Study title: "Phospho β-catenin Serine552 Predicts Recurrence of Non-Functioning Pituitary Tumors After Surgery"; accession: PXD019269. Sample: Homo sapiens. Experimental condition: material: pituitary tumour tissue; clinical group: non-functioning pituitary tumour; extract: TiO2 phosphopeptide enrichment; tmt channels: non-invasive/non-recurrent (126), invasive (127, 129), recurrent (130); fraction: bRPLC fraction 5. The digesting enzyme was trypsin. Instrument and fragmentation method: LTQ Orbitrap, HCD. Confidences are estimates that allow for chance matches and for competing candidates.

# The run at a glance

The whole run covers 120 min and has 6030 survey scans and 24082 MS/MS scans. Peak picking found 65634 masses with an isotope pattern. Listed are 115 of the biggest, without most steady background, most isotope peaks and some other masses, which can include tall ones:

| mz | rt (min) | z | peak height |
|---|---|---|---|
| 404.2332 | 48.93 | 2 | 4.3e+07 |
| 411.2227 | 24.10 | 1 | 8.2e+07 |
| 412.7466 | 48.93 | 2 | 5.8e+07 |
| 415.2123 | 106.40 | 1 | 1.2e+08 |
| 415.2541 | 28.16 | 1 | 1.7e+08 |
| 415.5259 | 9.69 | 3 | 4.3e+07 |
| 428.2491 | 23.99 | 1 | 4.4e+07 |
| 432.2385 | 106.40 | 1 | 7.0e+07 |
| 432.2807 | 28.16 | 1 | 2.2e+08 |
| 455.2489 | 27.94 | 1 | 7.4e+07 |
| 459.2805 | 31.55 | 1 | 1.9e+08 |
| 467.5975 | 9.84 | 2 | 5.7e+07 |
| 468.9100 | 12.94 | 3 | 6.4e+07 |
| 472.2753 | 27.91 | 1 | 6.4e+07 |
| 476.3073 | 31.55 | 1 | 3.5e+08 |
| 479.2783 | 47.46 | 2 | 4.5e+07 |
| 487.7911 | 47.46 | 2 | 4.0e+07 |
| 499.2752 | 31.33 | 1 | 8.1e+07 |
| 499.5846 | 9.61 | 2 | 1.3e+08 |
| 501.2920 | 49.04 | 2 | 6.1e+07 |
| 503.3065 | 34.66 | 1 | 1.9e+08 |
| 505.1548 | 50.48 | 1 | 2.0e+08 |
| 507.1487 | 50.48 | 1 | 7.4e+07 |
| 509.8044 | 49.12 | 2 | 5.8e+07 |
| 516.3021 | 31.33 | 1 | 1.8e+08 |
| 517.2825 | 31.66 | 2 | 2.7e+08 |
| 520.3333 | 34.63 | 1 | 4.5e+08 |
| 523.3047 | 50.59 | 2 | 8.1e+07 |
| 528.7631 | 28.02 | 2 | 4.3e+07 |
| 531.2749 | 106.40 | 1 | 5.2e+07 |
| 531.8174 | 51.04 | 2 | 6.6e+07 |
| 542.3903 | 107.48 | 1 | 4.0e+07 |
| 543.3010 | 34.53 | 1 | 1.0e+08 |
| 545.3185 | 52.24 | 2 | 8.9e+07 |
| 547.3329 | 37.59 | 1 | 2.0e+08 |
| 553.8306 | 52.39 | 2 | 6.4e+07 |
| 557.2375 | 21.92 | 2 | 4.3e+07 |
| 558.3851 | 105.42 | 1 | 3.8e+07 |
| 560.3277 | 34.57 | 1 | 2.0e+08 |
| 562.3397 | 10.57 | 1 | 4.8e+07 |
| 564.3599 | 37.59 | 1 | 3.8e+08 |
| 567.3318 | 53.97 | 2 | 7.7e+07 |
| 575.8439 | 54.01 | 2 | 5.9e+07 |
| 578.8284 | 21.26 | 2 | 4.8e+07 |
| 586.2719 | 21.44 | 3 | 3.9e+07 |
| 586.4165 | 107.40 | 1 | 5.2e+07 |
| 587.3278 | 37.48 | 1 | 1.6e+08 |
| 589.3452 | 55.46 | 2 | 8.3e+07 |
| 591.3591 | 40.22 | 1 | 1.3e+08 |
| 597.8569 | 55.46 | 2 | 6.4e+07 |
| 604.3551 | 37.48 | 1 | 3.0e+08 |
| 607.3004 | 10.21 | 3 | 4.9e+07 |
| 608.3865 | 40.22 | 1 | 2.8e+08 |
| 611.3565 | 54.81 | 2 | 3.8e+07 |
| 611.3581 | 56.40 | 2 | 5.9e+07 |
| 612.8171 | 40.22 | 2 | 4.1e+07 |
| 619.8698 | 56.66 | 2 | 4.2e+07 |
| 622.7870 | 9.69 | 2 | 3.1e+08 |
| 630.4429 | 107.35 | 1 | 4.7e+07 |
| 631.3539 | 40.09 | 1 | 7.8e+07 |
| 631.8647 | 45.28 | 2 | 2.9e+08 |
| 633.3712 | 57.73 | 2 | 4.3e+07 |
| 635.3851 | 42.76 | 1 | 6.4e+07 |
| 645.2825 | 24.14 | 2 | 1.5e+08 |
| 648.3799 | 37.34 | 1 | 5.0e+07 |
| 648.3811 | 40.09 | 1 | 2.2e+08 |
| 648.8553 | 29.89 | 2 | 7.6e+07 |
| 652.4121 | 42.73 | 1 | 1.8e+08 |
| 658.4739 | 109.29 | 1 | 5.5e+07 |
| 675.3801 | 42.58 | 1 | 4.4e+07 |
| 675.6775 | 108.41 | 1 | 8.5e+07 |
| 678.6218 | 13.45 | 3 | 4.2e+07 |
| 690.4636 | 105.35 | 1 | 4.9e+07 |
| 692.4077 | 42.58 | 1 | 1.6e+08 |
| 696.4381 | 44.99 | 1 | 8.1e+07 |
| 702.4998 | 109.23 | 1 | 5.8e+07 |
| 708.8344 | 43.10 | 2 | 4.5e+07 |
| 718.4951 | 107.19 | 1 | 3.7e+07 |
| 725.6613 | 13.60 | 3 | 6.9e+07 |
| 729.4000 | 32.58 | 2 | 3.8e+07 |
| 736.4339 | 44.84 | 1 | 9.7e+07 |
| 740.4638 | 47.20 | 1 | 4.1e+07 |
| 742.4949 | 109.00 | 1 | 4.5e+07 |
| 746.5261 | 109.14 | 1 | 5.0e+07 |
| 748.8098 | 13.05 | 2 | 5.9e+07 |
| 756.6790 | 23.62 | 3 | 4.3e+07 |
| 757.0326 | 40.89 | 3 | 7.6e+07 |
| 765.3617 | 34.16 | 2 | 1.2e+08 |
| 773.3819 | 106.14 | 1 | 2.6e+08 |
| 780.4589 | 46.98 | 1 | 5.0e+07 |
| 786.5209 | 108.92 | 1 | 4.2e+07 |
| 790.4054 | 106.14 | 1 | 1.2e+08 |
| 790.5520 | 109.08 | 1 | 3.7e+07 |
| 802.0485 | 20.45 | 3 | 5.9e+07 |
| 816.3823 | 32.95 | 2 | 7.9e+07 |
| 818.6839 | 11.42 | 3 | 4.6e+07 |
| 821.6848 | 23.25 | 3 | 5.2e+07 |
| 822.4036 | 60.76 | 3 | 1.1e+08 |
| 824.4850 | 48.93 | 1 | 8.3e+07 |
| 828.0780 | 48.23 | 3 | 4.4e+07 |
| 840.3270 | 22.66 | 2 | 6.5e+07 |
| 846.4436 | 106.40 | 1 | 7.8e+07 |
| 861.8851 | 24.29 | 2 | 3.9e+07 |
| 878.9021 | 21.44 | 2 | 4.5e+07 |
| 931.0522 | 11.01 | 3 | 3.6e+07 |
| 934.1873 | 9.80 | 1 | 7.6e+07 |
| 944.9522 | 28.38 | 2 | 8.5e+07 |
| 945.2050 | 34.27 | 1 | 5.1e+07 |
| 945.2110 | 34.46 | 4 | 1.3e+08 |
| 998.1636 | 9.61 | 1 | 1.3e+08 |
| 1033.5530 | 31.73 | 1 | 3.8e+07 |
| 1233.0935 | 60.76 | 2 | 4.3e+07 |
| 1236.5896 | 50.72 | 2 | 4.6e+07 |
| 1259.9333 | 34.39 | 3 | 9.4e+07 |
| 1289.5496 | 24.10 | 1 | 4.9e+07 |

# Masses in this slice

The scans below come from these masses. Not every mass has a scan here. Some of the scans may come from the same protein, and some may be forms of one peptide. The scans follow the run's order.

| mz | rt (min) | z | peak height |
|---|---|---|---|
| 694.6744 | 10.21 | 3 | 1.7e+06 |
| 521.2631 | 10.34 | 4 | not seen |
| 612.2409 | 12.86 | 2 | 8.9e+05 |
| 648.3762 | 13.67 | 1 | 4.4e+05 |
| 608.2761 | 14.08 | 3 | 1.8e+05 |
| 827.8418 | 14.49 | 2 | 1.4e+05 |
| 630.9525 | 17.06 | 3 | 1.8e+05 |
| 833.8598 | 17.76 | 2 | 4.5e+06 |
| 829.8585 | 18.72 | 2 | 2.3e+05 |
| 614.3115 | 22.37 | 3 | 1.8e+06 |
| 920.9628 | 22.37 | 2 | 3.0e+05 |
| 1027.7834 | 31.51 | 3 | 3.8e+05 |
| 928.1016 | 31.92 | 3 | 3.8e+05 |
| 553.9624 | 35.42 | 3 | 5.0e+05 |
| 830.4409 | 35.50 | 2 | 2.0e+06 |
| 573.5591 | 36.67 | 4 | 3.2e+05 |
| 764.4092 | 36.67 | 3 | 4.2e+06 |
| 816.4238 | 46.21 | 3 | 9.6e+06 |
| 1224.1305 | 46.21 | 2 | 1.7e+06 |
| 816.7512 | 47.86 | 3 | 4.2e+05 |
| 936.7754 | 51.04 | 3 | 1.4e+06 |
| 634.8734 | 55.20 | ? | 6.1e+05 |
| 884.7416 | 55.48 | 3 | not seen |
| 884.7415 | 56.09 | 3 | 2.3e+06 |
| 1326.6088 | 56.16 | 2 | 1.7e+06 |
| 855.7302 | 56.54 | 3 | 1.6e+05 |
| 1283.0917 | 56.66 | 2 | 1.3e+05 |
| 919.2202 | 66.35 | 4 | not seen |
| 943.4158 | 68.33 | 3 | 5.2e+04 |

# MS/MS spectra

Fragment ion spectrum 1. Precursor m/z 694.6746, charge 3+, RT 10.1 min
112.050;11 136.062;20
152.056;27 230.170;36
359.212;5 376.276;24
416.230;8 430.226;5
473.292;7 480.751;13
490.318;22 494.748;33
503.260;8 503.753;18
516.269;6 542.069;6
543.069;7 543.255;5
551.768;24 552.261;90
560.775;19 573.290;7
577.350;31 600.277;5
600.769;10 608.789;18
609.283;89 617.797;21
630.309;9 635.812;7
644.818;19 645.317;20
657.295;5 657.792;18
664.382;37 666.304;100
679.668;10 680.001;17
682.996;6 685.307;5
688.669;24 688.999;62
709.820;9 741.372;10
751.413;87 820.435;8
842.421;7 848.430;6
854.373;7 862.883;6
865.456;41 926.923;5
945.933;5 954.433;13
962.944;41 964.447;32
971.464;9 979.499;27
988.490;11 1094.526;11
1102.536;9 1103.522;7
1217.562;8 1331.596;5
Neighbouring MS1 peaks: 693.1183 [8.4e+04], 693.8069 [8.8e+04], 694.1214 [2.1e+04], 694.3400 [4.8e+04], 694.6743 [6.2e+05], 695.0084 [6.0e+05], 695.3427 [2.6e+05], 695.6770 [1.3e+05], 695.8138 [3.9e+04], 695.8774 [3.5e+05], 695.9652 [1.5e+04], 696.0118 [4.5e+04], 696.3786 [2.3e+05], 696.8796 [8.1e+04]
Matches:
#1 (tmt)-ERENTEN(deam)NNSSSNK(tmt): 0.55
#2 (tmt)-ERENTENN(deam)NSSSNK(tmt): 0.40
Protein: Homeobox protein SIX1 (SIX1, Q15475)
Peak identities, assuming the first: 376.276 is y1 | 490.318 is y2 | 577.350 is y3 | 664.382 is y4 | 751.413 is y5 | 865.456 is y6 | 979.499 is y7 | 1094.526 is y8 | 359.212 is b1 | 430.226 is b5 2+ | 988.490 is b6 | 494.748 is b6 2+ | 1103.522 is b7 | 552.261 is b7 2+ | 1217.562 is b8 | 609.283 is b8 2+ | 1331.596 is b9 | 666.304 is b9 2+ | 709.820 is b10 2+ | 473.292 is y2-NH3 | 848.430 is y6-NH3 | 741.372 is b4-NH3 | 842.421 is b5-NH3 | 971.464 is b6-NH3 | 543.255 is b7-H2O 2+ | 600.277 is b8-H2O 2+ | 600.769 is b8-NH3 2+ | 657.295 is b9-H2O 2+ | 657.792 is b9-NH3 2+ | 688.669 is precursor-H2O 3+ | 688.999 is precursor-NH3 3+ | 230.170 is cleaved tag

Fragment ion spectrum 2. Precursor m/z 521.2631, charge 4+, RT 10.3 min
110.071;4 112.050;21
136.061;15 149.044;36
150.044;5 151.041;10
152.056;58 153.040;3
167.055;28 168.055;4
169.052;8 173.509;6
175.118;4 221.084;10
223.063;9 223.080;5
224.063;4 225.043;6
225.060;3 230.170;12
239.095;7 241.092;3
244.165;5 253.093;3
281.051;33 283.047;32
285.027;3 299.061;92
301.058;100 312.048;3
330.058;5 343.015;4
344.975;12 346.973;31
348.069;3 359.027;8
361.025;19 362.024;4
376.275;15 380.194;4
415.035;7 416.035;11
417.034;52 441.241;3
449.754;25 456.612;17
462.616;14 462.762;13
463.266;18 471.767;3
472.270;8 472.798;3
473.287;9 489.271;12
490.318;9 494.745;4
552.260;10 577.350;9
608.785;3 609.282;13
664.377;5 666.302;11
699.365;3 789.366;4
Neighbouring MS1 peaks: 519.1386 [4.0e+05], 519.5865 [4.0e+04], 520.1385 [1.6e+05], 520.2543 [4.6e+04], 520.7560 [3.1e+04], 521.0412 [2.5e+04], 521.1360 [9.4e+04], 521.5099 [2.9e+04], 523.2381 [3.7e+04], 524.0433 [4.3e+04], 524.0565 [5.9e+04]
Matches:
#1 (tmt)-ERENTENNNSSSNK(tmt) selected as M+1: 0.70
#2 (tmt)-ERENTEN(deam)NNSSSNK(tmt): 0.10
#3 (tmt)-EREN(deam)TENNNSSSNK(tmt): 0.10
Protein: Homeobox protein SIX1 (SIX1, Q15475)
Peak identities, assuming the first: 376.275 is y1 | 490.318 is y2 | 577.350 is y3 | 664.377 is y4 | 494.745 is b6 2+ | 608.785 is b8 2+ | 473.287 is y2-NH3 | 230.170 is cleaved tag | 609.282 is b8 2+ isotope

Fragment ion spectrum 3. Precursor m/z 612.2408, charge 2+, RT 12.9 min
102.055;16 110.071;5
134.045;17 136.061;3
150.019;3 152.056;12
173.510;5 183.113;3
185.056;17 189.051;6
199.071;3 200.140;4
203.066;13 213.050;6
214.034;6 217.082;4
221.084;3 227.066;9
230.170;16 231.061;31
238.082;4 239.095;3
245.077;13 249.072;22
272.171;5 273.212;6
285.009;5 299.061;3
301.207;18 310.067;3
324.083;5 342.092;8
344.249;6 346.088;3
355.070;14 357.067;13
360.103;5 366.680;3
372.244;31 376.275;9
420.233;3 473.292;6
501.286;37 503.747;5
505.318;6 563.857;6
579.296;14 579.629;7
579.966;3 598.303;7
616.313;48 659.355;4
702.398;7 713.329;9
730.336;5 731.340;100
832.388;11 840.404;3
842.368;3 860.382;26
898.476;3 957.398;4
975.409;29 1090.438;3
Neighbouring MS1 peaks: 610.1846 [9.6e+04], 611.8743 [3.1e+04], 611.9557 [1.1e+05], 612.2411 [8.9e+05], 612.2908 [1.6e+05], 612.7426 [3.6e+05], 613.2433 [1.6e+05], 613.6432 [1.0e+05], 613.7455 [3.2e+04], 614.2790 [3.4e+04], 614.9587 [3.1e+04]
Matches:
#1 (tmt)-AAEDDEDDD: 0.99
Protein: Prothymosin alpha (PTMA, P06454)
Peak identities: 134.045 is y1 | 249.072 is y2 | 301.207 is b1 | 372.244 is b2 | 501.286 is b3 | 616.313 is b4 | 731.340 is b5 | 860.382 is b6 | 975.409 is b7 | 1090.438 is b8 | 231.061 is y2-H2O | 346.088 is y3-H2O | 598.303 is b4-H2O | 713.329 is b5-H2O | 842.368 is b6-H2O | 957.398 is b7-H2O | 273.212 is a1 | 344.249 is a2 | 473.292 is a3 | 832.388 is a6 | 217.082 is ED-CO internal | 227.066 is ED-H2O internal | 245.077 is ED internal | 342.092 is EDD-H2O internal | 360.103 is EDD internal | 102.055 is imm(E) | 230.170 is cleaved tag

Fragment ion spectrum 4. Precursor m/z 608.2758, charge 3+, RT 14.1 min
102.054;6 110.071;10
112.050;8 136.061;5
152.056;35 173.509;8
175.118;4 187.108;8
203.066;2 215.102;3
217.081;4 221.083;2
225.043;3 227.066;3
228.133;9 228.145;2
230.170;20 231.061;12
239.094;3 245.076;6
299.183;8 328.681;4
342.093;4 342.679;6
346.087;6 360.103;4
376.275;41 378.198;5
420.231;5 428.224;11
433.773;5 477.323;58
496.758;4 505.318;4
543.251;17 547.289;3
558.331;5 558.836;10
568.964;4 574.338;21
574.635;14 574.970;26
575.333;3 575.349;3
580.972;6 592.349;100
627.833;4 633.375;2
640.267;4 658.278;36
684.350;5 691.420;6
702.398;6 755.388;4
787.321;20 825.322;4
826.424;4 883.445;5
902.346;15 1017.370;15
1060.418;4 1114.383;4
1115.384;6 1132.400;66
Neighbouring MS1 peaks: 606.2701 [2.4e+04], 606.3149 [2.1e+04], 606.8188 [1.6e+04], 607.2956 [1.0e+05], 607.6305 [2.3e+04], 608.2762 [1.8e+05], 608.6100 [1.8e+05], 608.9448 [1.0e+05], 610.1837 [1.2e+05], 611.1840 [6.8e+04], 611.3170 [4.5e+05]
Matches:
#1 RAAEDDEDDDVDTK(tmt): 0.99
Protein: Prothymosin alpha (PTMA, P06454)
Peak identities: 376.275 is y1 | 477.323 is y2 | 592.349 is y3 | 691.420 is y4 | 228.145 is b2 | 299.183 is b3 | 428.224 is b4 | 543.251 is b5 | 658.278 is b6 | 787.321 is b7 | 902.346 is b8 | 1017.370 is b9 | 1132.400 is b10 | 574.338 is y3-H2O | 640.267 is b6-H2O | 1114.383 is b10-H2O | 187.108 is DV-CO internal | 203.066 is DD-CO internal | 215.102 is DV internal | 217.081 is DT internal | 227.066 is ED-H2O internal | 231.061 is DD internal | 245.076 is ED internal | 342.093 is EDD-H2O internal | 346.087 is DDD internal | 360.103 is EDD internal | 102.054 is imm(E) | 230.170 is cleaved tag

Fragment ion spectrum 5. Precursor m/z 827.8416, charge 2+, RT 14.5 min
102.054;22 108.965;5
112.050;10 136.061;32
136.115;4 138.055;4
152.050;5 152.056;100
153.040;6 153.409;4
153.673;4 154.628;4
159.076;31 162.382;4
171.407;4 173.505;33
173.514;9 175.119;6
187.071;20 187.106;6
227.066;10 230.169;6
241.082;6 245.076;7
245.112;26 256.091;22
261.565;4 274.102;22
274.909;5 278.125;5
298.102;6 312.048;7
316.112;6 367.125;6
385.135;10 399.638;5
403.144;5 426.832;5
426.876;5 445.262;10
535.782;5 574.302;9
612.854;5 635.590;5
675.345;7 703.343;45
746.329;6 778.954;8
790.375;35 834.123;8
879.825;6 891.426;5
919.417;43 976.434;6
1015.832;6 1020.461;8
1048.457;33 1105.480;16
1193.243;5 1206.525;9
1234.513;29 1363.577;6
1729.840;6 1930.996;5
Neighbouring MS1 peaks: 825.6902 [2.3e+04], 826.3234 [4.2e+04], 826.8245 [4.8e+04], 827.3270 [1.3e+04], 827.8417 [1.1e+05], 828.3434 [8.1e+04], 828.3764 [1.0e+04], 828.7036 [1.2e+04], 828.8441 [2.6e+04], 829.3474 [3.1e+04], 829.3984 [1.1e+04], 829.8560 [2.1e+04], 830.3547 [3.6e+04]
Matches:
#1 (tmt)-NEETSEESQEDE: 0.45
Protein: Intron Large complex component GCFC2 (GCFC2, P16383), if the peptide is right
Peak identities: 703.343 is b4 | 790.375 is b5 | 919.417 is b6 | 1048.457 is b7 | 245.076 is y2-H2O | 445.262 is a2 | 574.302 is a3 | 891.426 is a6 | 102.054 is imm(E) | 230.169 is cleaved tag

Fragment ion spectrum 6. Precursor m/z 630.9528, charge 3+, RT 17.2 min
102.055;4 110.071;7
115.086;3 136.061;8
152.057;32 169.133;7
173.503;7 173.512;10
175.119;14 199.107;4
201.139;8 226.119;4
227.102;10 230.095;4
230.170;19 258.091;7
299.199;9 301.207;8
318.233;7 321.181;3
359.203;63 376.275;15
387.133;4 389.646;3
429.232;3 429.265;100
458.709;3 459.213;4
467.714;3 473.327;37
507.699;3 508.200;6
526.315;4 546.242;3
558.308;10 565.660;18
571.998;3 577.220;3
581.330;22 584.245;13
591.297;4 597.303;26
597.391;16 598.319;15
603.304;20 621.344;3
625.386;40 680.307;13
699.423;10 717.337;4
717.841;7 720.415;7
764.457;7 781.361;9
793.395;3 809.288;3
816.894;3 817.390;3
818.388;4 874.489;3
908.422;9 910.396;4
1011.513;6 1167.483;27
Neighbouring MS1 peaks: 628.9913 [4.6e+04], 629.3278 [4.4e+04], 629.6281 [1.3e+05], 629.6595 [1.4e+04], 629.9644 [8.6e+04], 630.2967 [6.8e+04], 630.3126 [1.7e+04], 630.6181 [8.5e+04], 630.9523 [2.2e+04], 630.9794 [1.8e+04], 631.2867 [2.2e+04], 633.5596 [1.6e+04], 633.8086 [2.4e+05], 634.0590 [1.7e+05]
Matches:
#1 (tmt)-AQPVPC(cam)ETHS(ph)DPSR selected as M+1: 0.98
Protein: Major facilitator superfamily domain-containing protein 6 (MFSD6, Q6ZSS7)
Peak identities: 175.119 is y1 | 359.203 is y3 | 389.646 is y6 2+ | 301.207 is b1 | 429.265 is b2 | 526.315 is b3 | 625.386 is b4 | 1011.513 is b7 | 680.307 is y6-H3PO4 | 781.361 is y7-H3PO4 | 910.396 is y8-H3PO4 | 1167.483 is y10-H3PO4 | 584.245 is y10-H3PO4 2+ | 717.337 is b11-H3PO4 2+ | 597.391 is a4 | 226.119 is QP internal | 230.095 is PC(cam)-CO internal | 258.091 is PC(cam) internal | 387.133 is PC(cam)E internal | 102.055 is imm(E) | 110.071 is imm(H) | 230.170 is cleaved tag | 717.841 is b11-H3PO4 2+ isotope

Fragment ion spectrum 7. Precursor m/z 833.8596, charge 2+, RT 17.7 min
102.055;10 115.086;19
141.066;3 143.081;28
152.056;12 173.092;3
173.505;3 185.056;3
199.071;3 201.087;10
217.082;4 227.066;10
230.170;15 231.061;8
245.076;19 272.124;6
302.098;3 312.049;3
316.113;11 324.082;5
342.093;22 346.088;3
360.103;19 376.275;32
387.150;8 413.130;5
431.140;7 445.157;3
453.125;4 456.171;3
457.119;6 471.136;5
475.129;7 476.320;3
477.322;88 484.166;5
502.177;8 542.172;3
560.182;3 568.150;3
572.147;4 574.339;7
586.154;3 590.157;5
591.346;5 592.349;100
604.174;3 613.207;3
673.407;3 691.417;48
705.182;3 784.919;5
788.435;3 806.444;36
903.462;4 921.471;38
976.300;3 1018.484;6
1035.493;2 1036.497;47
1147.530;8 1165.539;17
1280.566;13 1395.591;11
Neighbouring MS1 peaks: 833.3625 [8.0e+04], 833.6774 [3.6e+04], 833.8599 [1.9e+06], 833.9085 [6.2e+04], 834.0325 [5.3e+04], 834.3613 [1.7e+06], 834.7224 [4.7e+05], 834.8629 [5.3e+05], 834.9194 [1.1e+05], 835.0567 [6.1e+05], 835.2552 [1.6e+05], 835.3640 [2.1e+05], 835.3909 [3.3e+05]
Against scan 4, this peptide measures about 156.10 Da lighter. The peaks in common include that scan's y1, y2, y3 and y4. Shifted by that mass: that scan's b3 to 143.081 (b2 here), b4 to 272.124 (b3 here), b5 to 387.150 (b4 here), b6 to 502.177 (b5 here), b10 to 976.300 (b9 here).
Matches:
#1 AAEDDEDDDVDTK(tmt): 0.99
Protein: Prothymosin alpha (PTMA, P06454)
Peak identities: 376.275 is y1 | 477.322 is y2 | 592.349 is y3 | 691.417 is y4 | 806.444 is y5 | 921.471 is y6 | 1036.497 is y7 | 1165.539 is y8 | 1280.566 is y9 | 1395.591 is y10 | 143.081 is b2 | 272.124 is b3 | 387.150 is b4 | 502.177 is b5 | 976.300 is b9 | 574.339 is y3-H2O | 673.407 is y4-H2O | 788.435 is y5-H2O | 903.462 is y6-H2O | 1018.484 is y7-H2O | 1147.530 is y8-H2O | 484.166 is b5-H2O | 613.207 is b6-H2O | 115.086 is a2 | 173.092 is AE-CO internal | 199.071 is DT-H2O internal | 201.087 is AE internal | 217.082 is DT internal | 227.066 is ED-H2O internal | 231.061 is DD internal | 245.076 is ED internal | 316.113 is AED internal | 342.093 is EDD-H2O internal | 346.088 is DDD internal | 360.103 is EDD internal | 431.140 is AEDD internal | 445.157 is DDDV internal | 475.129 is DDED internal | 102.055 is imm(E) | 230.170 is cleaved tag

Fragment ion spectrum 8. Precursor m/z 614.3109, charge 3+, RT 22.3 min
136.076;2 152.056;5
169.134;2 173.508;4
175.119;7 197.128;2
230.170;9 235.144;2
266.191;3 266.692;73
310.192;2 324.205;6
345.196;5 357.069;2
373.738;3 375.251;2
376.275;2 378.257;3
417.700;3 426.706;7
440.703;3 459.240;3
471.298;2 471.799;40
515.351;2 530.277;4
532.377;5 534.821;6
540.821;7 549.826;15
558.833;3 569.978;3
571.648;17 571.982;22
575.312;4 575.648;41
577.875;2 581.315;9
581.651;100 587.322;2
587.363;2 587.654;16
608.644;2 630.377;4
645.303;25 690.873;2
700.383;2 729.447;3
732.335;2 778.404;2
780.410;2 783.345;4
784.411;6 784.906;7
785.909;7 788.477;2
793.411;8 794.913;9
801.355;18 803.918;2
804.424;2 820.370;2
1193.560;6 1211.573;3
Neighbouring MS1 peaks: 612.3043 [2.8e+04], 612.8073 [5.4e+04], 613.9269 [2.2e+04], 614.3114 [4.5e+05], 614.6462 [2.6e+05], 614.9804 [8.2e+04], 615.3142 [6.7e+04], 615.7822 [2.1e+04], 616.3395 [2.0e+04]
Matches:
#1 (tmt)-DNADSS(ph)PVVDK(tmt)R: 0.98
Protein: Kinectin (KTN1, Q86UP2)
Peak identities: 175.119 is y1 | 532.377 is y2 | 266.692 is y2 2+ | 324.205 is y3 2+ | 373.738 is y4 2+ | 471.799 is y6 2+ | 345.196 is b1 | 459.240 is b2 | 530.277 is b3 | 645.303 is b4 | 732.335 is b5 | 515.351 is y2-NH3 | 630.377 is y3-NH3 | 729.447 is y4-NH3 | 549.826 is y8-H3PO4 2+ | 801.355 is b6-H3PO4 | 1211.573 is b10-H3PO4 | 581.651 is precursor-H3PO4 3+ | 169.134 is PV-CO internal | 197.128 is PV internal | 230.170 is cleaved tag

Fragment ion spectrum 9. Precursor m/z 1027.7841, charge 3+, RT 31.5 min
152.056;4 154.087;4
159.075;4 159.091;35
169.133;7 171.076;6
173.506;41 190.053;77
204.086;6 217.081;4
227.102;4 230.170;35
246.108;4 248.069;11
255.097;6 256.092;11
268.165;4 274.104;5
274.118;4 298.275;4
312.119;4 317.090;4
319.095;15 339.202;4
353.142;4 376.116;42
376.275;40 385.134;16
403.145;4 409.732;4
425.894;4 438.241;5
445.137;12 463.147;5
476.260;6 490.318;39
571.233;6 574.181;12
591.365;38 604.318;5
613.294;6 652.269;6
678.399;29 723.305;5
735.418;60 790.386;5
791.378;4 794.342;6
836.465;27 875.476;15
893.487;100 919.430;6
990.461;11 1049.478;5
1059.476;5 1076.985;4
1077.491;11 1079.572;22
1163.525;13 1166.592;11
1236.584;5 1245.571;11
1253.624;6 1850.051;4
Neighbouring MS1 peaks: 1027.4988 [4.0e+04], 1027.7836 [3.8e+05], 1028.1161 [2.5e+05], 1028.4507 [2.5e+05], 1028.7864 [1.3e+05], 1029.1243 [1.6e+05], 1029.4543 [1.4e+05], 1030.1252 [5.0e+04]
Matches:
#1 (ac)-M(ox)EGSEPVAAHQGEEASC(cam)SSWGTGSTNK(tmt): 0.99
Protein: Ubiquitin-like modifier-activating enzyme 6 (UBA6, A0AVT1)
Peak identities: 376.275 is y1 | 490.318 is y2 | 591.365 is y3 | 678.399 is y4 | 735.418 is y5 | 836.465 is y6 | 893.487 is y7 | 1079.572 is y8 | 1166.592 is y9 | 1253.624 is y10 | 1245.571 is y22 2+ | 190.053 is b1 | 319.095 is b2 | 376.116 is b3 | 463.147 is b4 | 409.732 is y6-H2O 2+ | 875.476 is y7-H2O | 438.241 is y7-H2O 2+ | 255.097 is b2-CH4SO | 312.119 is b3-CH4SO | 445.137 is b4-H2O | 574.181 is b5-H2O | 159.075 is AS internal | 217.081 is SE internal | 227.102 is EP internal | 246.108 is TGS internal | 248.069 is SC(cam) internal | 256.092 is EGS-H2O internal | 268.165 is PVA internal | 274.104 is EGS internal | 274.118 is SW internal | 339.202 is PVAA internal | 403.145 is EGSE internal | 476.260 is PVAAH internal | 604.318 is PVAAHQ internal | 159.091 is imm(W) | 230.170 is cleaved tag

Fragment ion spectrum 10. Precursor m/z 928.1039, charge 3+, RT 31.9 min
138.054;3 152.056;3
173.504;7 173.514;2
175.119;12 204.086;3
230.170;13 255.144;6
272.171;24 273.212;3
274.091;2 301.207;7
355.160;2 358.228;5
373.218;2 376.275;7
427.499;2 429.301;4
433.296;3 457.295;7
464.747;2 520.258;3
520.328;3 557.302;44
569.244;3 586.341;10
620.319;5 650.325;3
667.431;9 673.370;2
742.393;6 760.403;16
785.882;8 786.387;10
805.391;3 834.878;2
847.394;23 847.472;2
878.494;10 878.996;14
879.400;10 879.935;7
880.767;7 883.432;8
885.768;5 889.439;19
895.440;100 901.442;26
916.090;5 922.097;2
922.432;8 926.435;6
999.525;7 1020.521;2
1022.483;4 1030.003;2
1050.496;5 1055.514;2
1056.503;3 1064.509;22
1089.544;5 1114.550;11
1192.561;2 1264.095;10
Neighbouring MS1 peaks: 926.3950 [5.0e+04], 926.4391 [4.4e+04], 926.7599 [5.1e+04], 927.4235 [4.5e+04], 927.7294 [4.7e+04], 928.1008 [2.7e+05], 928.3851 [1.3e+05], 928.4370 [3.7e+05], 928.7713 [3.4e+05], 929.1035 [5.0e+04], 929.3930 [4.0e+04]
Matches:
#1 (tmt)-AGVESSPAADTTELSPC(cam)RS(ph)PSTPR: 0.98
Protein: Ras-specific guanine nucleotide-releasing factor 2 (RASGRF2, O14827)
Peak identities: 175.119 is y1 | 272.171 is y2 | 373.218 is y3 | 557.302 is y5 | 569.244 is y9 2+ | 834.878 is y14 2+ | 301.207 is b1 | 358.228 is b2 | 457.295 is b3 | 586.341 is b4 | 673.370 is b5 | 760.403 is b6 | 999.525 is b9 | 1114.550 is b10 | 1030.003 is b18 2+ | 255.144 is y2-NH3 | 520.258 is y9-H3PO4 2+ | 620.319 is y11-H3PO4 2+ | 785.882 is y14-H3PO4 2+ | 1192.561 is y23-H3PO4 2+ | 742.393 is b6-H2O | 1064.509 is b19-H3PO4 2+ | 273.212 is a1 | 429.301 is a3 | 895.440 is precursor-H3PO4 3+ | 922.097 is precursor-H2O 3+ | 922.432 is precursor-NH3 3+ | 355.160 is PAAD internal | 230.170 is cleaved tag | 786.387 is y14-H3PO4 2+ isotope

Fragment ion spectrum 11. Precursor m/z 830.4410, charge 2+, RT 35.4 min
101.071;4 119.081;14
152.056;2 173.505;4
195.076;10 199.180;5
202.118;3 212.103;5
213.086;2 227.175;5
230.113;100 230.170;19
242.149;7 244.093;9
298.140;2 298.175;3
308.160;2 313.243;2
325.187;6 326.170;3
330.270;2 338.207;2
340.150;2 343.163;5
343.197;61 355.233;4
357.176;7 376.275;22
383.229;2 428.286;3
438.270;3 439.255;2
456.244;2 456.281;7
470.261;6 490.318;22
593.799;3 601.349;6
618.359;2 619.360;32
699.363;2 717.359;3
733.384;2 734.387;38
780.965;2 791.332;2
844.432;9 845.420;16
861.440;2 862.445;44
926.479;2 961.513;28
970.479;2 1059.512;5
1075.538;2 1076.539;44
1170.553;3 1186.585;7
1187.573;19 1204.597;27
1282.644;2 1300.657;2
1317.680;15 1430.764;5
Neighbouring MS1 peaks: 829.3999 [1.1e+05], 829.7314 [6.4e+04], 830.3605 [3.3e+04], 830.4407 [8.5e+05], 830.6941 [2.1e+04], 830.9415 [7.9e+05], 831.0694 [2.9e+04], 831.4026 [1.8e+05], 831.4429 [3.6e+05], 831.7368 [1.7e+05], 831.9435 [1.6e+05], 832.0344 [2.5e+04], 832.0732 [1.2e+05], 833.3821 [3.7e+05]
Matches:
#1 TQLLQDVQDENK(tmt): 0.99
Protein: Kinectin (KTN1, Q86UP2)
Peak identities: 376.275 is y1 | 490.318 is y2 | 619.360 is y3 | 734.387 is y4 | 862.445 is y5 | 961.513 is y6 | 1076.539 is y7 | 1204.597 is y8 | 1317.680 is y9 | 1430.764 is y10 | 230.113 is b2 | 343.197 is b3 | 456.281 is b4 | 699.363 is b6 | 1170.553 is b10 | 601.349 is y3-H2O | 717.359 is y4-NH3 | 844.432 is y5-H2O | 845.420 is y5-NH3 | 1059.512 is y7-NH3 | 1186.585 is y8-H2O | 1187.573 is y8-NH3 | 593.799 is y8-H2O 2+ | 1300.657 is y9-NH3 | 212.103 is b2-H2O | 213.086 is b2-NH3 | 325.187 is b3-H2O | 326.170 is b3-NH3 | 438.270 is b4-H2O | 439.255 is b4-NH3 | 202.118 is a2 | 428.286 is a4 | 199.180 is LL-CO internal | 227.175 is LL internal | 242.149 is QL internal | 244.093 is QD internal | 343.163 is QDV internal | 355.233 is QLL internal | 357.176 is LQD internal | 456.244 is LQDV internal | 470.261 is LLQD internal | 101.071 is imm(Q) | 230.170 is cleaved tag

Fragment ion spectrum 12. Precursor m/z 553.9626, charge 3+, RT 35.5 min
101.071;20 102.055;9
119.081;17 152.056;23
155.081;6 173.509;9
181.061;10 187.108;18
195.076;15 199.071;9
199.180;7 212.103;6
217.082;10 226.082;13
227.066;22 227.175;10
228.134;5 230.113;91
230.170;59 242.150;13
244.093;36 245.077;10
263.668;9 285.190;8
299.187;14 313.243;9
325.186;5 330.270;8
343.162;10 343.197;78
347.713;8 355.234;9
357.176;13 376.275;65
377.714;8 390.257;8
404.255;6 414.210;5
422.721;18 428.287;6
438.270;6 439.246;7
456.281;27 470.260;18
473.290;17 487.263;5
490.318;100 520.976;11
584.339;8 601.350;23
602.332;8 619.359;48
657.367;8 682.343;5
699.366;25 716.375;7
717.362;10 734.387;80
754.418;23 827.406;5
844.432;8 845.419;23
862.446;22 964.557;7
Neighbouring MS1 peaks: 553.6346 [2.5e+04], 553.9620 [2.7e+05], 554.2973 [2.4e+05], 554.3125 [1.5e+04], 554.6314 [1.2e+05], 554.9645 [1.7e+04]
Same neutral mass as scan 11, in a different charge state and at about the same time. Shared peaks include scan 11's b3, b4, b6, y1, y2, y3, y4 and y5.
Matches:
#1 TQLLQDVQDENK(tmt): 0.99
Protein: Kinectin (KTN1, Q86UP2)
Peak identities: 376.275 is y1 | 490.318 is y2 | 619.359 is y3 | 734.387 is y4 | 862.446 is y5 | 230.113 is b2 | 343.197 is b3 | 456.281 is b4 | 584.339 is b5 | 699.366 is b6 | 473.290 is y2-NH3 | 601.350 is y3-H2O | 602.332 is y3-NH3 | 716.375 is y4-H2O | 717.362 is y4-NH3 | 844.432 is y5-H2O | 845.419 is y5-NH3 | 422.721 is y5-H2O 2+ | 212.103 is b2-H2O | 325.186 is b3-H2O | 438.270 is b4-H2O | 682.343 is b6-NH3 | 428.287 is a4 | 199.180 is LL-CO internal | 217.082 is DE-CO internal | 227.066 is DE-H2O internal | 227.175 is LL internal | 228.134 is VQ internal | 242.150 is QL internal | 244.093 is QD internal | 245.077 is DE internal | 343.162 is QDV internal | 355.234 is QLL internal | 357.176 is LQD internal | 470.260 is LLQD internal | 101.071 is imm(Q) | 102.055 is imm(E) | 230.170 is cleaved tag

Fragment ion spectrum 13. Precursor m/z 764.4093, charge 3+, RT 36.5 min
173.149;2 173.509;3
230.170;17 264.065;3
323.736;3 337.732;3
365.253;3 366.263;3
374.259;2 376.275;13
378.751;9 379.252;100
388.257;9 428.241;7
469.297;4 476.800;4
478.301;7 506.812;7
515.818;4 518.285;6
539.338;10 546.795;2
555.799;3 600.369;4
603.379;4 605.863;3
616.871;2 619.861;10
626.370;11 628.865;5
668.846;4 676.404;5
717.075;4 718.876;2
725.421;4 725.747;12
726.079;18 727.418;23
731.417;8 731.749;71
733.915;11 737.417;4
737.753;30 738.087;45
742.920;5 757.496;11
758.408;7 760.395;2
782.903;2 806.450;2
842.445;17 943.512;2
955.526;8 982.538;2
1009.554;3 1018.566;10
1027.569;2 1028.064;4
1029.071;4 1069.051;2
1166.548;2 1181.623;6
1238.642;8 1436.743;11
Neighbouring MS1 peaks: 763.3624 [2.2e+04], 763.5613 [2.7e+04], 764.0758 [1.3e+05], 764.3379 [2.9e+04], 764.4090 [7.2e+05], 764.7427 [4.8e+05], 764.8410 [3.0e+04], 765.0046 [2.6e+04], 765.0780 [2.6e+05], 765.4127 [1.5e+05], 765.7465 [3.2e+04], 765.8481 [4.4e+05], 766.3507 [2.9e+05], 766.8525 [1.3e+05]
Matches:
#1 (tmt)-SK(tmt)T(ph)PTGPELDTSYK(tmt): 0.95
Protein: Nesprin-1 (SYNE1, Q8NF91)
Peak identities: 376.275 is y1 | 539.338 is y2 | 626.370 is y3 | 727.418 is y4 | 842.445 is y5 | 955.526 is y6 | 1181.623 is y8 | 1238.642 is y9 | 1436.743 is y11 | 718.876 is y11 2+ | 337.732 is b2 2+ | 428.241 is b3 2+ | 555.799 is b6 2+ | 668.846 is b8 2+ | 782.903 is b10 2+ | 760.395 is y12-H3PO4 2+ | 757.496 is b3-H3PO4 | 379.252 is b3-H3PO4 2+ | 478.301 is b5-H3PO4 2+ | 518.285 is b5-H2O 2+ | 506.812 is b6-H3PO4 2+ | 546.795 is b6-H2O 2+ | 619.861 is b8-H3PO4 2+ | 676.404 is b9-H3PO4 2+ | 733.915 is b10-H3PO4 2+ | 731.749 is precursor-H3PO4 3+ | 758.408 is precursor-H2O 3+ | 230.170 is cleaved tag

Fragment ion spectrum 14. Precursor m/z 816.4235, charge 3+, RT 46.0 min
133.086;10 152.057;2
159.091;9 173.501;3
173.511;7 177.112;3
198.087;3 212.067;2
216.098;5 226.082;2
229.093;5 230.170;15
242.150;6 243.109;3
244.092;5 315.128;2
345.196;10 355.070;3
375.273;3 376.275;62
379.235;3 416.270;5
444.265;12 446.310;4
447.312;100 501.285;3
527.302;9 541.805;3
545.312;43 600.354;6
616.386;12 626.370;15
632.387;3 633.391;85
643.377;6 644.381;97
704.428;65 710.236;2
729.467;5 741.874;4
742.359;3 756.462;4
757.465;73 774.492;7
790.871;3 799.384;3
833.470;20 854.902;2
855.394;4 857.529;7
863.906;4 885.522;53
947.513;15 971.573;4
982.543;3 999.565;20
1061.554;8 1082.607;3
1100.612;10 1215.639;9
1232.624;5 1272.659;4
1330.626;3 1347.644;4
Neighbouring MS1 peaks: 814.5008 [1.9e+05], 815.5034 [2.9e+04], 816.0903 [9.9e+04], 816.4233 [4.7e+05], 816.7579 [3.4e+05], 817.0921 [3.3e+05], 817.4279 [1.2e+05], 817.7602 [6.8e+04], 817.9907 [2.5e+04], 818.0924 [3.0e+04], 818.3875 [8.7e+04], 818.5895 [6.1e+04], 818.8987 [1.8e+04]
Matches:
#1 (tmt)-DVTVLQNTDGNNNEAWAK(tmt): 0.99
Protein: Lactotransferrin (LTF, P02788)
Peak identities: 376.275 is y1 | 447.312 is y2 | 633.391 is y3 | 704.428 is y4 | 833.470 is y5 | 947.513 is y6 | 1061.554 is y7 | 1232.624 is y9 | 1347.644 is y10 | 345.196 is b1 | 444.265 is b2 | 545.312 is b3 | 644.381 is b4 | 757.465 is b5 | 885.522 is b6 | 999.565 is b7 | 1100.612 is b8 | 1215.639 is b9 | 1272.659 is b10 | 1330.626 is y10-NH3 | 527.302 is b3-H2O | 626.370 is b4-H2O | 982.543 is b7-NH3 | 1082.607 is b8-H2O | 416.270 is a2 | 616.386 is a4 | 729.467 is a5 | 857.529 is a6 | 971.573 is a7 | 198.087 is NT-H2O internal | 216.098 is NT internal | 226.082 is NE-H2O internal | 229.093 is NN internal | 242.150 is LQ internal | 243.109 is QN internal | 244.092 is NE internal | 315.128 is NEA internal | 159.091 is imm(W) | 230.170 is cleaved tag

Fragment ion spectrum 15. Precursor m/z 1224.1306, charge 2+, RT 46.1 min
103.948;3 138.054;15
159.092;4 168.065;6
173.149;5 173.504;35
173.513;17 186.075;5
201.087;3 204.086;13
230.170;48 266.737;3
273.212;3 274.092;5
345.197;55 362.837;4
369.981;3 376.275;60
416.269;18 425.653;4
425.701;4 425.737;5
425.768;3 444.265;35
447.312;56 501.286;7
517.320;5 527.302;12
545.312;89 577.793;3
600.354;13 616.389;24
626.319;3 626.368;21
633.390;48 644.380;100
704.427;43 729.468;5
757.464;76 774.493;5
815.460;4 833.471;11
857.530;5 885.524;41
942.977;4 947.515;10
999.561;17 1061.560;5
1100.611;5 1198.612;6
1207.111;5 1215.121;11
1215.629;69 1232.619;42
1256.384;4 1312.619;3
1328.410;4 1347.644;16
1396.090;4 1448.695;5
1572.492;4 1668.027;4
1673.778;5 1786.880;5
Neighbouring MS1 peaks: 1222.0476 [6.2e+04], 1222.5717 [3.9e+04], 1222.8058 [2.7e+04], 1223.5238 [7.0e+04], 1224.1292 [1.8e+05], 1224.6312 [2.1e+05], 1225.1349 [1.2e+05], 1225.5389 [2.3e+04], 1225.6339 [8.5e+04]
The same neutral mass as scan 14, at another charge and at about the same time. The peaks in common include that scan's y2, y3, y4, y5, y6, y7, y9 and y10.
Matches:
#1 (tmt)-DVTVLQNTDGNNNEAWAK(tmt): 0.99
Protein: Lactotransferrin (LTF, P02788)
Peak identities: 376.275 is y1 | 447.312 is y2 | 633.390 is y3 | 704.427 is y4 | 833.471 is y5 | 947.515 is y6 | 1061.560 is y7 | 1232.619 is y9 | 1347.644 is y10 | 1448.695 is y11 | 345.197 is b1 | 444.265 is b2 | 545.312 is b3 | 644.380 is b4 | 757.464 is b5 | 885.524 is b6 | 999.561 is b7 | 1100.611 is b8 | 1215.629 is b9 | 815.460 is y5-H2O | 1673.778 is y13-NH3 | 942.977 is y15-H2O 2+ | 527.302 is b3-H2O | 626.368 is b4-H2O | 1198.612 is b9-NH3 | 416.269 is a2 | 517.320 is a3 | 616.389 is a4 | 729.468 is a5 | 857.530 is a6 | 1215.121 is precursor-H2O 2+ | 201.087 is EA internal | 159.092 is imm(W) | 230.170 is cleaved tag

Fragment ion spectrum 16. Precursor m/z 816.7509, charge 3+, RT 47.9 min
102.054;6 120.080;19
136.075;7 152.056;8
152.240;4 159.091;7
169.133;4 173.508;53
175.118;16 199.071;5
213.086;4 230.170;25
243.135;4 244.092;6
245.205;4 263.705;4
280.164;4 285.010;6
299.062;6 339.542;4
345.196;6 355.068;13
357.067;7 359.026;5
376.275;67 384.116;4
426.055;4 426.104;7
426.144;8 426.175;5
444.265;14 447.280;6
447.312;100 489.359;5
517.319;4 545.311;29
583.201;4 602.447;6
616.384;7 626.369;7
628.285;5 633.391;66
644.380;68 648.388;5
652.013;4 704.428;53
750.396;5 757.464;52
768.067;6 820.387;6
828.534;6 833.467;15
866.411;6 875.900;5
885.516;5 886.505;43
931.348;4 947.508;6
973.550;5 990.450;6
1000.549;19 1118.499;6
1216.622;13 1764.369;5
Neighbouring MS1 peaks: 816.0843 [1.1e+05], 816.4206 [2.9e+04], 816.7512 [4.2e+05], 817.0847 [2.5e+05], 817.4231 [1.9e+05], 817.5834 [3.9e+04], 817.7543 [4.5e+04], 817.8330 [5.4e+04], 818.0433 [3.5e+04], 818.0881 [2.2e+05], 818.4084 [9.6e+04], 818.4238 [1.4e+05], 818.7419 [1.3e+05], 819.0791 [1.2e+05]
Relative to scan 14, this peptide measures about 0.98 Da heavier. The peaks in common include scan 14's b4, b5, y1, y2, y3, y4, y5 and y6. Moved by the same mass: that scan's b6 to 886.505, b7 to 1000.549, b9 to 1216.622.
Matches:
#1 (tmt)-DVTVLQ(deam)NTDGNNNEAWAK(tmt): 0.70
#2 (tmt)-DVTVLQN(deam)TDGNNNEAWAK(tmt): 0.30
Protein: Lactotransferrin (LTF, P02788)
Peak identities, assuming the first: 376.275 is y1 | 447.312 is y2 | 633.391 is y3 | 704.428 is y4 | 833.467 is y5 | 947.508 is y6 | 345.196 is b1 | 444.265 is b2 | 545.311 is b3 | 644.380 is b4 | 757.464 is b5 | 886.505 is b6 | 1000.549 is b7 | 1216.622 is b9 | 626.369 is b4-H2O | 517.319 is a3 | 616.384 is a4 | 243.135 is LQ(deam) internal | 244.092 is Q(deam)N internal | 102.054 is imm(E) | 159.091 is imm(W) | 230.170 is cleaved tag

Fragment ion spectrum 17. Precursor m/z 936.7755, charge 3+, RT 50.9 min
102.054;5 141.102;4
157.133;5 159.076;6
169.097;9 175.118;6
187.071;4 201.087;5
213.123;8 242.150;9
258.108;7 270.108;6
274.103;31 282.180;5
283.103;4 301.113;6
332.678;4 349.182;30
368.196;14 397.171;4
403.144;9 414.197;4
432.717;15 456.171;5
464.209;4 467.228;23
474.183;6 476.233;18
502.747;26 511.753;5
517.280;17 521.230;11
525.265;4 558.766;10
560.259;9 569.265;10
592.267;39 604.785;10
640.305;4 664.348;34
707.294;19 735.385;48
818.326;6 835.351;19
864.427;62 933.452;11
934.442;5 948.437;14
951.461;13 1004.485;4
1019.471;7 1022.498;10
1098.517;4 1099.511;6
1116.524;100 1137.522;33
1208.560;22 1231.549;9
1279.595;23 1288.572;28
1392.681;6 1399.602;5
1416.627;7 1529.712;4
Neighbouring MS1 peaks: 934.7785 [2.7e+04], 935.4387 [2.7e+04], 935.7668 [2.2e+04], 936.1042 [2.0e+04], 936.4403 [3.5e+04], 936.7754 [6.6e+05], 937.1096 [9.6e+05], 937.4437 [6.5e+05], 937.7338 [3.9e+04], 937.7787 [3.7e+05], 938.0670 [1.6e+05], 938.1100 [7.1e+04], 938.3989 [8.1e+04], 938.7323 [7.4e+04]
Matches:
#1 (tmt)-GTEFAESADAALQGDPALQDAGDSSR: 0.99
Protein: Glycophorin-C (GYPC, P04921)
Peak identities: 175.118 is y1 | 349.182 is y3 | 464.209 is y4 | 521.230 is y5 | 592.267 is y6 | 707.294 is y7 | 835.351 is y8 | 948.437 is y9 | 1019.471 is y10 | 1116.524 is y11 | 558.766 is y11 2+ | 1231.549 is y12 | 1288.572 is y13 | 1416.627 is y14 | 1529.712 is y15 | 517.280 is b3 | 664.348 is b4 | 735.385 is b5 | 864.427 is b6 | 951.461 is b7 | 1022.498 is b8 | 1137.522 is b9 | 1208.560 is b10 | 1279.595 is b11 | 1392.681 is b12 | 818.326 is y8-NH3 | 1098.517 is y11-H2O | 1399.602 is y14-NH3 | 933.452 is b7-H2O | 1004.485 is b8-H2O | 141.102 is PA-CO internal | 159.076 is SA internal | 169.097 is PA internal | 187.071 is AD internal | 201.087 is AE internal | 242.150 is LQ internal | 258.108 is ADA internal | 270.108 is GDP internal | 274.103 is SAD internal | 282.180 is PAL internal | 301.113 is QGD internal | 403.144 is ESAD internal | 414.197 is LQGD internal | 525.265 is PALQD internal | 102.054 is imm(E)

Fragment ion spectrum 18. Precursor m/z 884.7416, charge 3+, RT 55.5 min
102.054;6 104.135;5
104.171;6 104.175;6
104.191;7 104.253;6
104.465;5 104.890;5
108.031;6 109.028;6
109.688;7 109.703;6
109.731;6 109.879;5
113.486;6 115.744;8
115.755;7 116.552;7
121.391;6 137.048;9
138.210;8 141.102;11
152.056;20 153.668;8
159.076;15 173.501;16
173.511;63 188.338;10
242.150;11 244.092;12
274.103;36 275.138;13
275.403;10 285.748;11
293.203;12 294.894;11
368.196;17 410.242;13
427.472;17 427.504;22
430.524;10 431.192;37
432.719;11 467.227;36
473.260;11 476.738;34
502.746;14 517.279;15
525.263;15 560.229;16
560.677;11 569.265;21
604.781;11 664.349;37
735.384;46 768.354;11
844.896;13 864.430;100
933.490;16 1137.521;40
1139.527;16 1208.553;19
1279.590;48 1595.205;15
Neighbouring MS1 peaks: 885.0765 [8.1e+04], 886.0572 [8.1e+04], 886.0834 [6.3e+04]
Against scan 17, the neutral mass is about 156.10 Da lighter. Recurring here: that scan's b3, b4, b5, b6, b9, b10 and b11.
Matches:
#1 (tmt)-GTEFAESADAALQGDPALQDAGDSS: 0.90
Protein: Glycophorin-C (GYPC, P04921)
Peak identities: 517.279 is b3 | 664.349 is b4 | 735.384 is b5 | 864.430 is b6 | 1137.521 is b9 | 1208.553 is b10 | 1279.590 is b11 | 244.092 is DAG internal | 274.103 is SAD internal | 525.263 is PALQD internal | 102.054 is imm(E)

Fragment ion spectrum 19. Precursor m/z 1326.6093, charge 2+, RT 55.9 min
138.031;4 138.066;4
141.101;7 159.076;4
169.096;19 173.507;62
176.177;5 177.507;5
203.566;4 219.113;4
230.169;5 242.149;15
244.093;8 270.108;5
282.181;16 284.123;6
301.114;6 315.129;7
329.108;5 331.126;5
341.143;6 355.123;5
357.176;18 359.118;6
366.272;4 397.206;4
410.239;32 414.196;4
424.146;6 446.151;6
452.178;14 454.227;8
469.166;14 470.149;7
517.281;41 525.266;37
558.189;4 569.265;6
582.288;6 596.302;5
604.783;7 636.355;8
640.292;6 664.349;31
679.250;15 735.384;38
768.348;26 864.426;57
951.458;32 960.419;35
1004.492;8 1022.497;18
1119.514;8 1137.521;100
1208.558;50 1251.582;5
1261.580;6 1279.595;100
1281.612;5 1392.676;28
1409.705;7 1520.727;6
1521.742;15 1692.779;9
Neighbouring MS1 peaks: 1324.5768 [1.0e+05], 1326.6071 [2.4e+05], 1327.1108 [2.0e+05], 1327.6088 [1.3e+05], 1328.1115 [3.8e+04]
The same neutral mass as scan 18, in a different charge state and at about the same time. The peaks in common include that scan's b3, b4, b5, b6, b9, b10 and b11.
Matches:
#1 (tmt)-GTEFAESADAALQGDPALQDAGDSS: 0.99
Protein: Glycophorin-C (GYPC, P04921)
Peak identities: 679.250 is y7 | 960.419 is y10 | 517.281 is b3 | 664.349 is b4 | 735.384 is b5 | 864.426 is b6 | 951.458 is b7 | 1022.497 is b8 | 1137.521 is b9 | 1208.558 is b10 | 1279.595 is b11 | 1392.676 is b12 | 1520.727 is b13 | 1692.779 is b15 | 1004.492 is b8-H2O | 1119.514 is b9-H2O | 1261.580 is b11-H2O | 636.355 is a4 | 141.101 is PA-CO internal | 159.076 is SA internal | 169.096 is PA internal | 219.113 is FA internal | 242.149 is LQ internal | 244.093 is QD internal | 270.108 is GDP internal | 282.181 is PAL internal | 284.123 is DPA internal | 301.114 is QGD internal | 315.129 is QDA internal | 331.126 is AGDS internal | 341.143 is GDPA internal | 357.176 is LQD internal | 359.118 is DAGD internal | 397.206 is DPAL internal | 410.239 is PALQ internal | 414.196 is LQGD internal | 525.266 is PALQD internal | 596.302 is PALQDA internal | 230.169 is cleaved tag

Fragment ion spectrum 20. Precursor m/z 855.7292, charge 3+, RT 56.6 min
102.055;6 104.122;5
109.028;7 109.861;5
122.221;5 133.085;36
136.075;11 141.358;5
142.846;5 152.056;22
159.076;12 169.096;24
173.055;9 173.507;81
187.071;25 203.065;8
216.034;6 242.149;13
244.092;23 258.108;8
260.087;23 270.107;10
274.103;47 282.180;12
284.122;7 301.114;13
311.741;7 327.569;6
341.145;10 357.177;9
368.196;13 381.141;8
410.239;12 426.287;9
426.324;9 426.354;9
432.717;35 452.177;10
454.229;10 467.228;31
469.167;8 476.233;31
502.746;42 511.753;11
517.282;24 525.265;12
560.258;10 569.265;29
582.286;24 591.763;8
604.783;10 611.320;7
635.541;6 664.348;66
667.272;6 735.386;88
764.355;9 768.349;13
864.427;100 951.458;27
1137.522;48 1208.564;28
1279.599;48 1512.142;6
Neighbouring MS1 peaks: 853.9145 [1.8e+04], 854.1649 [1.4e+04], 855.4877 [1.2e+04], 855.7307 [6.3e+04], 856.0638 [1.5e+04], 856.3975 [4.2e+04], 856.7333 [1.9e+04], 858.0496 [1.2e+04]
Against scan 18, this peptide measures about 87.04 Da lighter. Shared peaks include scan 18's b3, b4, b5, b6, b9, b10 and b11.
Matches:
#1 (tmt)-GTEFAESADAALQGDPALQDAGDS: 0.90
Protein: Glycophorin-C (GYPC, P04921)
Peak identities: 517.282 is b3 | 664.348 is b4 | 735.386 is b5 | 864.427 is b6 | 951.458 is b7 | 1137.522 is b9 | 1208.564 is b10 | 1279.599 is b11 | 203.065 is y2-H2O | 260.087 is y3-H2O | 244.092 is DAG internal | 258.108 is ADA internal | 270.107 is GDP internal | 274.103 is SAD internal | 282.180 is PAL internal | 284.122 is DPA internal | 301.114 is QGD internal | 341.145 is GDPA internal | 357.177 is LQD internal | 410.239 is PALQ internal | 525.265 is PALQD internal | 102.055 is imm(E)

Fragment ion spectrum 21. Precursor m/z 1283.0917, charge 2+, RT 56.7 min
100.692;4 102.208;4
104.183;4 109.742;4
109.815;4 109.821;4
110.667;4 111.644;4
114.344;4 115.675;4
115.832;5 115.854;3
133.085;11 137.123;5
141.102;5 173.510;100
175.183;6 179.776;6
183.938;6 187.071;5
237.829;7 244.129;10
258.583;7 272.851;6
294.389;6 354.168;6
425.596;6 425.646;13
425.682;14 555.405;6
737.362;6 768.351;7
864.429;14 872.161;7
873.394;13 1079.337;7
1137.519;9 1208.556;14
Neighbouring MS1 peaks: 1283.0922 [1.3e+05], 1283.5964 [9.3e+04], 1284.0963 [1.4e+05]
Same neutral mass as scan 20, at another charge and at about the same time. The peaks in common include scan 20's b6, b9 and b10.
Matches:
#1 (tmt)-GTEFAESADAALQGDPALQDAGDS: 0.60
Protein: Glycophorin-C (GYPC, P04921), if the peptide is right
Peak identities: 873.394 is y9 | 864.429 is b6 | 1137.519 is b9 | 1208.556 is b10

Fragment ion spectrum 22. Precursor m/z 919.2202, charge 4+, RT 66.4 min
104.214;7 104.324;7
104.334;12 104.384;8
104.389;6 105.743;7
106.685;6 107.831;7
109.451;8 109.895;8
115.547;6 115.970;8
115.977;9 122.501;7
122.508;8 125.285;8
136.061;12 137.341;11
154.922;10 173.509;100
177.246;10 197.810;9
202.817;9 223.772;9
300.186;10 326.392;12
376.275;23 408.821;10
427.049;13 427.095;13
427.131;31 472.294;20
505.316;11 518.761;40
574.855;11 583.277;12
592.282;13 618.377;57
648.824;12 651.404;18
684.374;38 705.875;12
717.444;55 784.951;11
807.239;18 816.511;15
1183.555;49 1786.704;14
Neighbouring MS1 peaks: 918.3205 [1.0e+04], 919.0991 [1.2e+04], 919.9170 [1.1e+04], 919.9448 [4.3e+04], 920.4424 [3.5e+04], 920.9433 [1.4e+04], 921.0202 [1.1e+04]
Matches:
#1 (tmt)-EIPDPDSAELLC(cam)C(cam)TFQPVNNNLTVVGNAK(tmt): 0.90
Protein: WD repeat-containing protein 13 (WDR13, Q9H1Z4)
Peak identities: 376.275 is y1 | 618.377 is y4 | 717.444 is y5 | 816.511 is y6 | 784.951 is y13 2+ | 472.294 is b2 | 684.374 is b4 | 1183.555 is b9

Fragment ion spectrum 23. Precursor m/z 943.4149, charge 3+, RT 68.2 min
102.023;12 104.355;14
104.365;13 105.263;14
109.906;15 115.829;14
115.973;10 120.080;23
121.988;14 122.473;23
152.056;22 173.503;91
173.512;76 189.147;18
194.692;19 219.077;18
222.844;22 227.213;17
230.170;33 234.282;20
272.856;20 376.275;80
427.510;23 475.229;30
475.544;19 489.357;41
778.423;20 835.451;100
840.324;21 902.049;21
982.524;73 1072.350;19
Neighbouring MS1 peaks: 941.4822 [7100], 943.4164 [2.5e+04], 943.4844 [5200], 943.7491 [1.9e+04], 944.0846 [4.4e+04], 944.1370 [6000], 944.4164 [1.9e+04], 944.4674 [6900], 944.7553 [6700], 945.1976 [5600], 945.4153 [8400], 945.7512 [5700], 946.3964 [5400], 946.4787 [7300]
Matches: unknown

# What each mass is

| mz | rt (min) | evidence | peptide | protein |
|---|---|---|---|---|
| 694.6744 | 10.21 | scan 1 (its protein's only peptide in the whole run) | (tmt)-ERENTEN(deam)NNSSSNK(tmt) (site uncertain) | SIX1 (rests on one peptide) |
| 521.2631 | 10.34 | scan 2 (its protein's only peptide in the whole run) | (tmt)-ERENTENNNSSSNK(tmt) selected as M+1 (uncertain) | SIX1 (rests on one peptide) |
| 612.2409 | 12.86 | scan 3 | (tmt)-AAEDDEDDD | PTMA |
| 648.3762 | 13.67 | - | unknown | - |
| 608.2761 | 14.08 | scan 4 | RAAEDDEDDDVDTK(tmt) | PTMA |
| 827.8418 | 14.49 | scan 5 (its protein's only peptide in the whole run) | (tmt)-NEETSEESQEDE (only a guess) | GCFC2, if the peptide is right (rests on one peptide) |
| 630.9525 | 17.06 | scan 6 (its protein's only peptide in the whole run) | (tmt)-AQPVPC(cam)ETHS(ph)DPSR selected as M+1 | MFSD6 (rests on one peptide) |
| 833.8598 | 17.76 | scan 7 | AAEDDEDDDVDTK(tmt) | PTMA |
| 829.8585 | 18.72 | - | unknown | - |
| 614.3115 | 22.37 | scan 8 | (tmt)-DNADSS(ph)PVVDK(tmt)R | KTN1 |
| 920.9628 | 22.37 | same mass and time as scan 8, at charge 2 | (tmt)-DNADSS(ph)PVVDK(tmt)R | KTN1 |
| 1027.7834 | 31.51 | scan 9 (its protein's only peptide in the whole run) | (ac)-M(ox)EGSEPVAAHQGEEASC(cam)SSWGTGSTNK(tmt) | UBA6 (rests on one peptide) |
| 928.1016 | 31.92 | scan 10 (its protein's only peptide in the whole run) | (tmt)-AGVESSPAADTTELSPC(cam)RS(ph)PSTPR | RASGRF2 (rests on one peptide) |
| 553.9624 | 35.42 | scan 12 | TQLLQDVQDENK(tmt) | KTN1 |
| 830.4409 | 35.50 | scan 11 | TQLLQDVQDENK(tmt) | KTN1 |
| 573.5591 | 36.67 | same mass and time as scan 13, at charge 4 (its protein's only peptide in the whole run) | (tmt)-SK(tmt)T(ph)PTGPELDTSYK(tmt) | SYNE1 (rests on one peptide) |
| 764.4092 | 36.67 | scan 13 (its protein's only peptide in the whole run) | (tmt)-SK(tmt)T(ph)PTGPELDTSYK(tmt) | SYNE1 (rests on one peptide) |
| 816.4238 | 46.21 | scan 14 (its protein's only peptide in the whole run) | (tmt)-DVTVLQNTDGNNNEAWAK(tmt) | LTF (rests on one peptide) |
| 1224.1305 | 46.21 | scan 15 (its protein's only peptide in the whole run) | (tmt)-DVTVLQNTDGNNNEAWAK(tmt) | LTF (rests on one peptide) |
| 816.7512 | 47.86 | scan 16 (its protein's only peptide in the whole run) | (tmt)-DVTVLQ(deam)NTDGNNNEAWAK(tmt) (site uncertain) | LTF (rests on one peptide) |
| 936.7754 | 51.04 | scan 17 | (tmt)-GTEFAESADAALQGDPALQDAGDSSR | GYPC |
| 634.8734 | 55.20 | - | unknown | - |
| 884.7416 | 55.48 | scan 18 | (tmt)-GTEFAESADAALQGDPALQDAGDSS | GYPC |
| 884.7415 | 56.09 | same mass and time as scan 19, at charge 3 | (tmt)-GTEFAESADAALQGDPALQDAGDSS | GYPC |
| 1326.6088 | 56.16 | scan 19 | (tmt)-GTEFAESADAALQGDPALQDAGDSS | GYPC |
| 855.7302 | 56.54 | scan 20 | (tmt)-GTEFAESADAALQGDPALQDAGDS | GYPC |
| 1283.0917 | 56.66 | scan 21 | (tmt)-GTEFAESADAALQGDPALQDAGDS (uncertain) | GYPC, if the peptide is right |
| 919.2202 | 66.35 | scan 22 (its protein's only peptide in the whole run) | (tmt)-EIPDPDSAELLC(cam)C(cam)TFQPVNNNLTVVGNAK(tmt) | WDR13 (rests on one peptide) |
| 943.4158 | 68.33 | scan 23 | unknown | - |

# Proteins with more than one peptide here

- Scans 3, 4 and 7: 3 peptides of Prothymosin alpha (PTMA, P06454). These scans cover residues 90-103 of its 111 residues.
- Scans 8, 11 and 12: 2 peptides of Kinectin (KTN1, Q86UP2). These scans cover residues 238-249 and 960-971 of its 1357 residues.
- Scans 17, 18, 19 and 20: 3 peptides of Glycophorin-C (GYPC, P04921). These scans cover residues 98-123 of its 128 residues. Scan 21 may belong here too.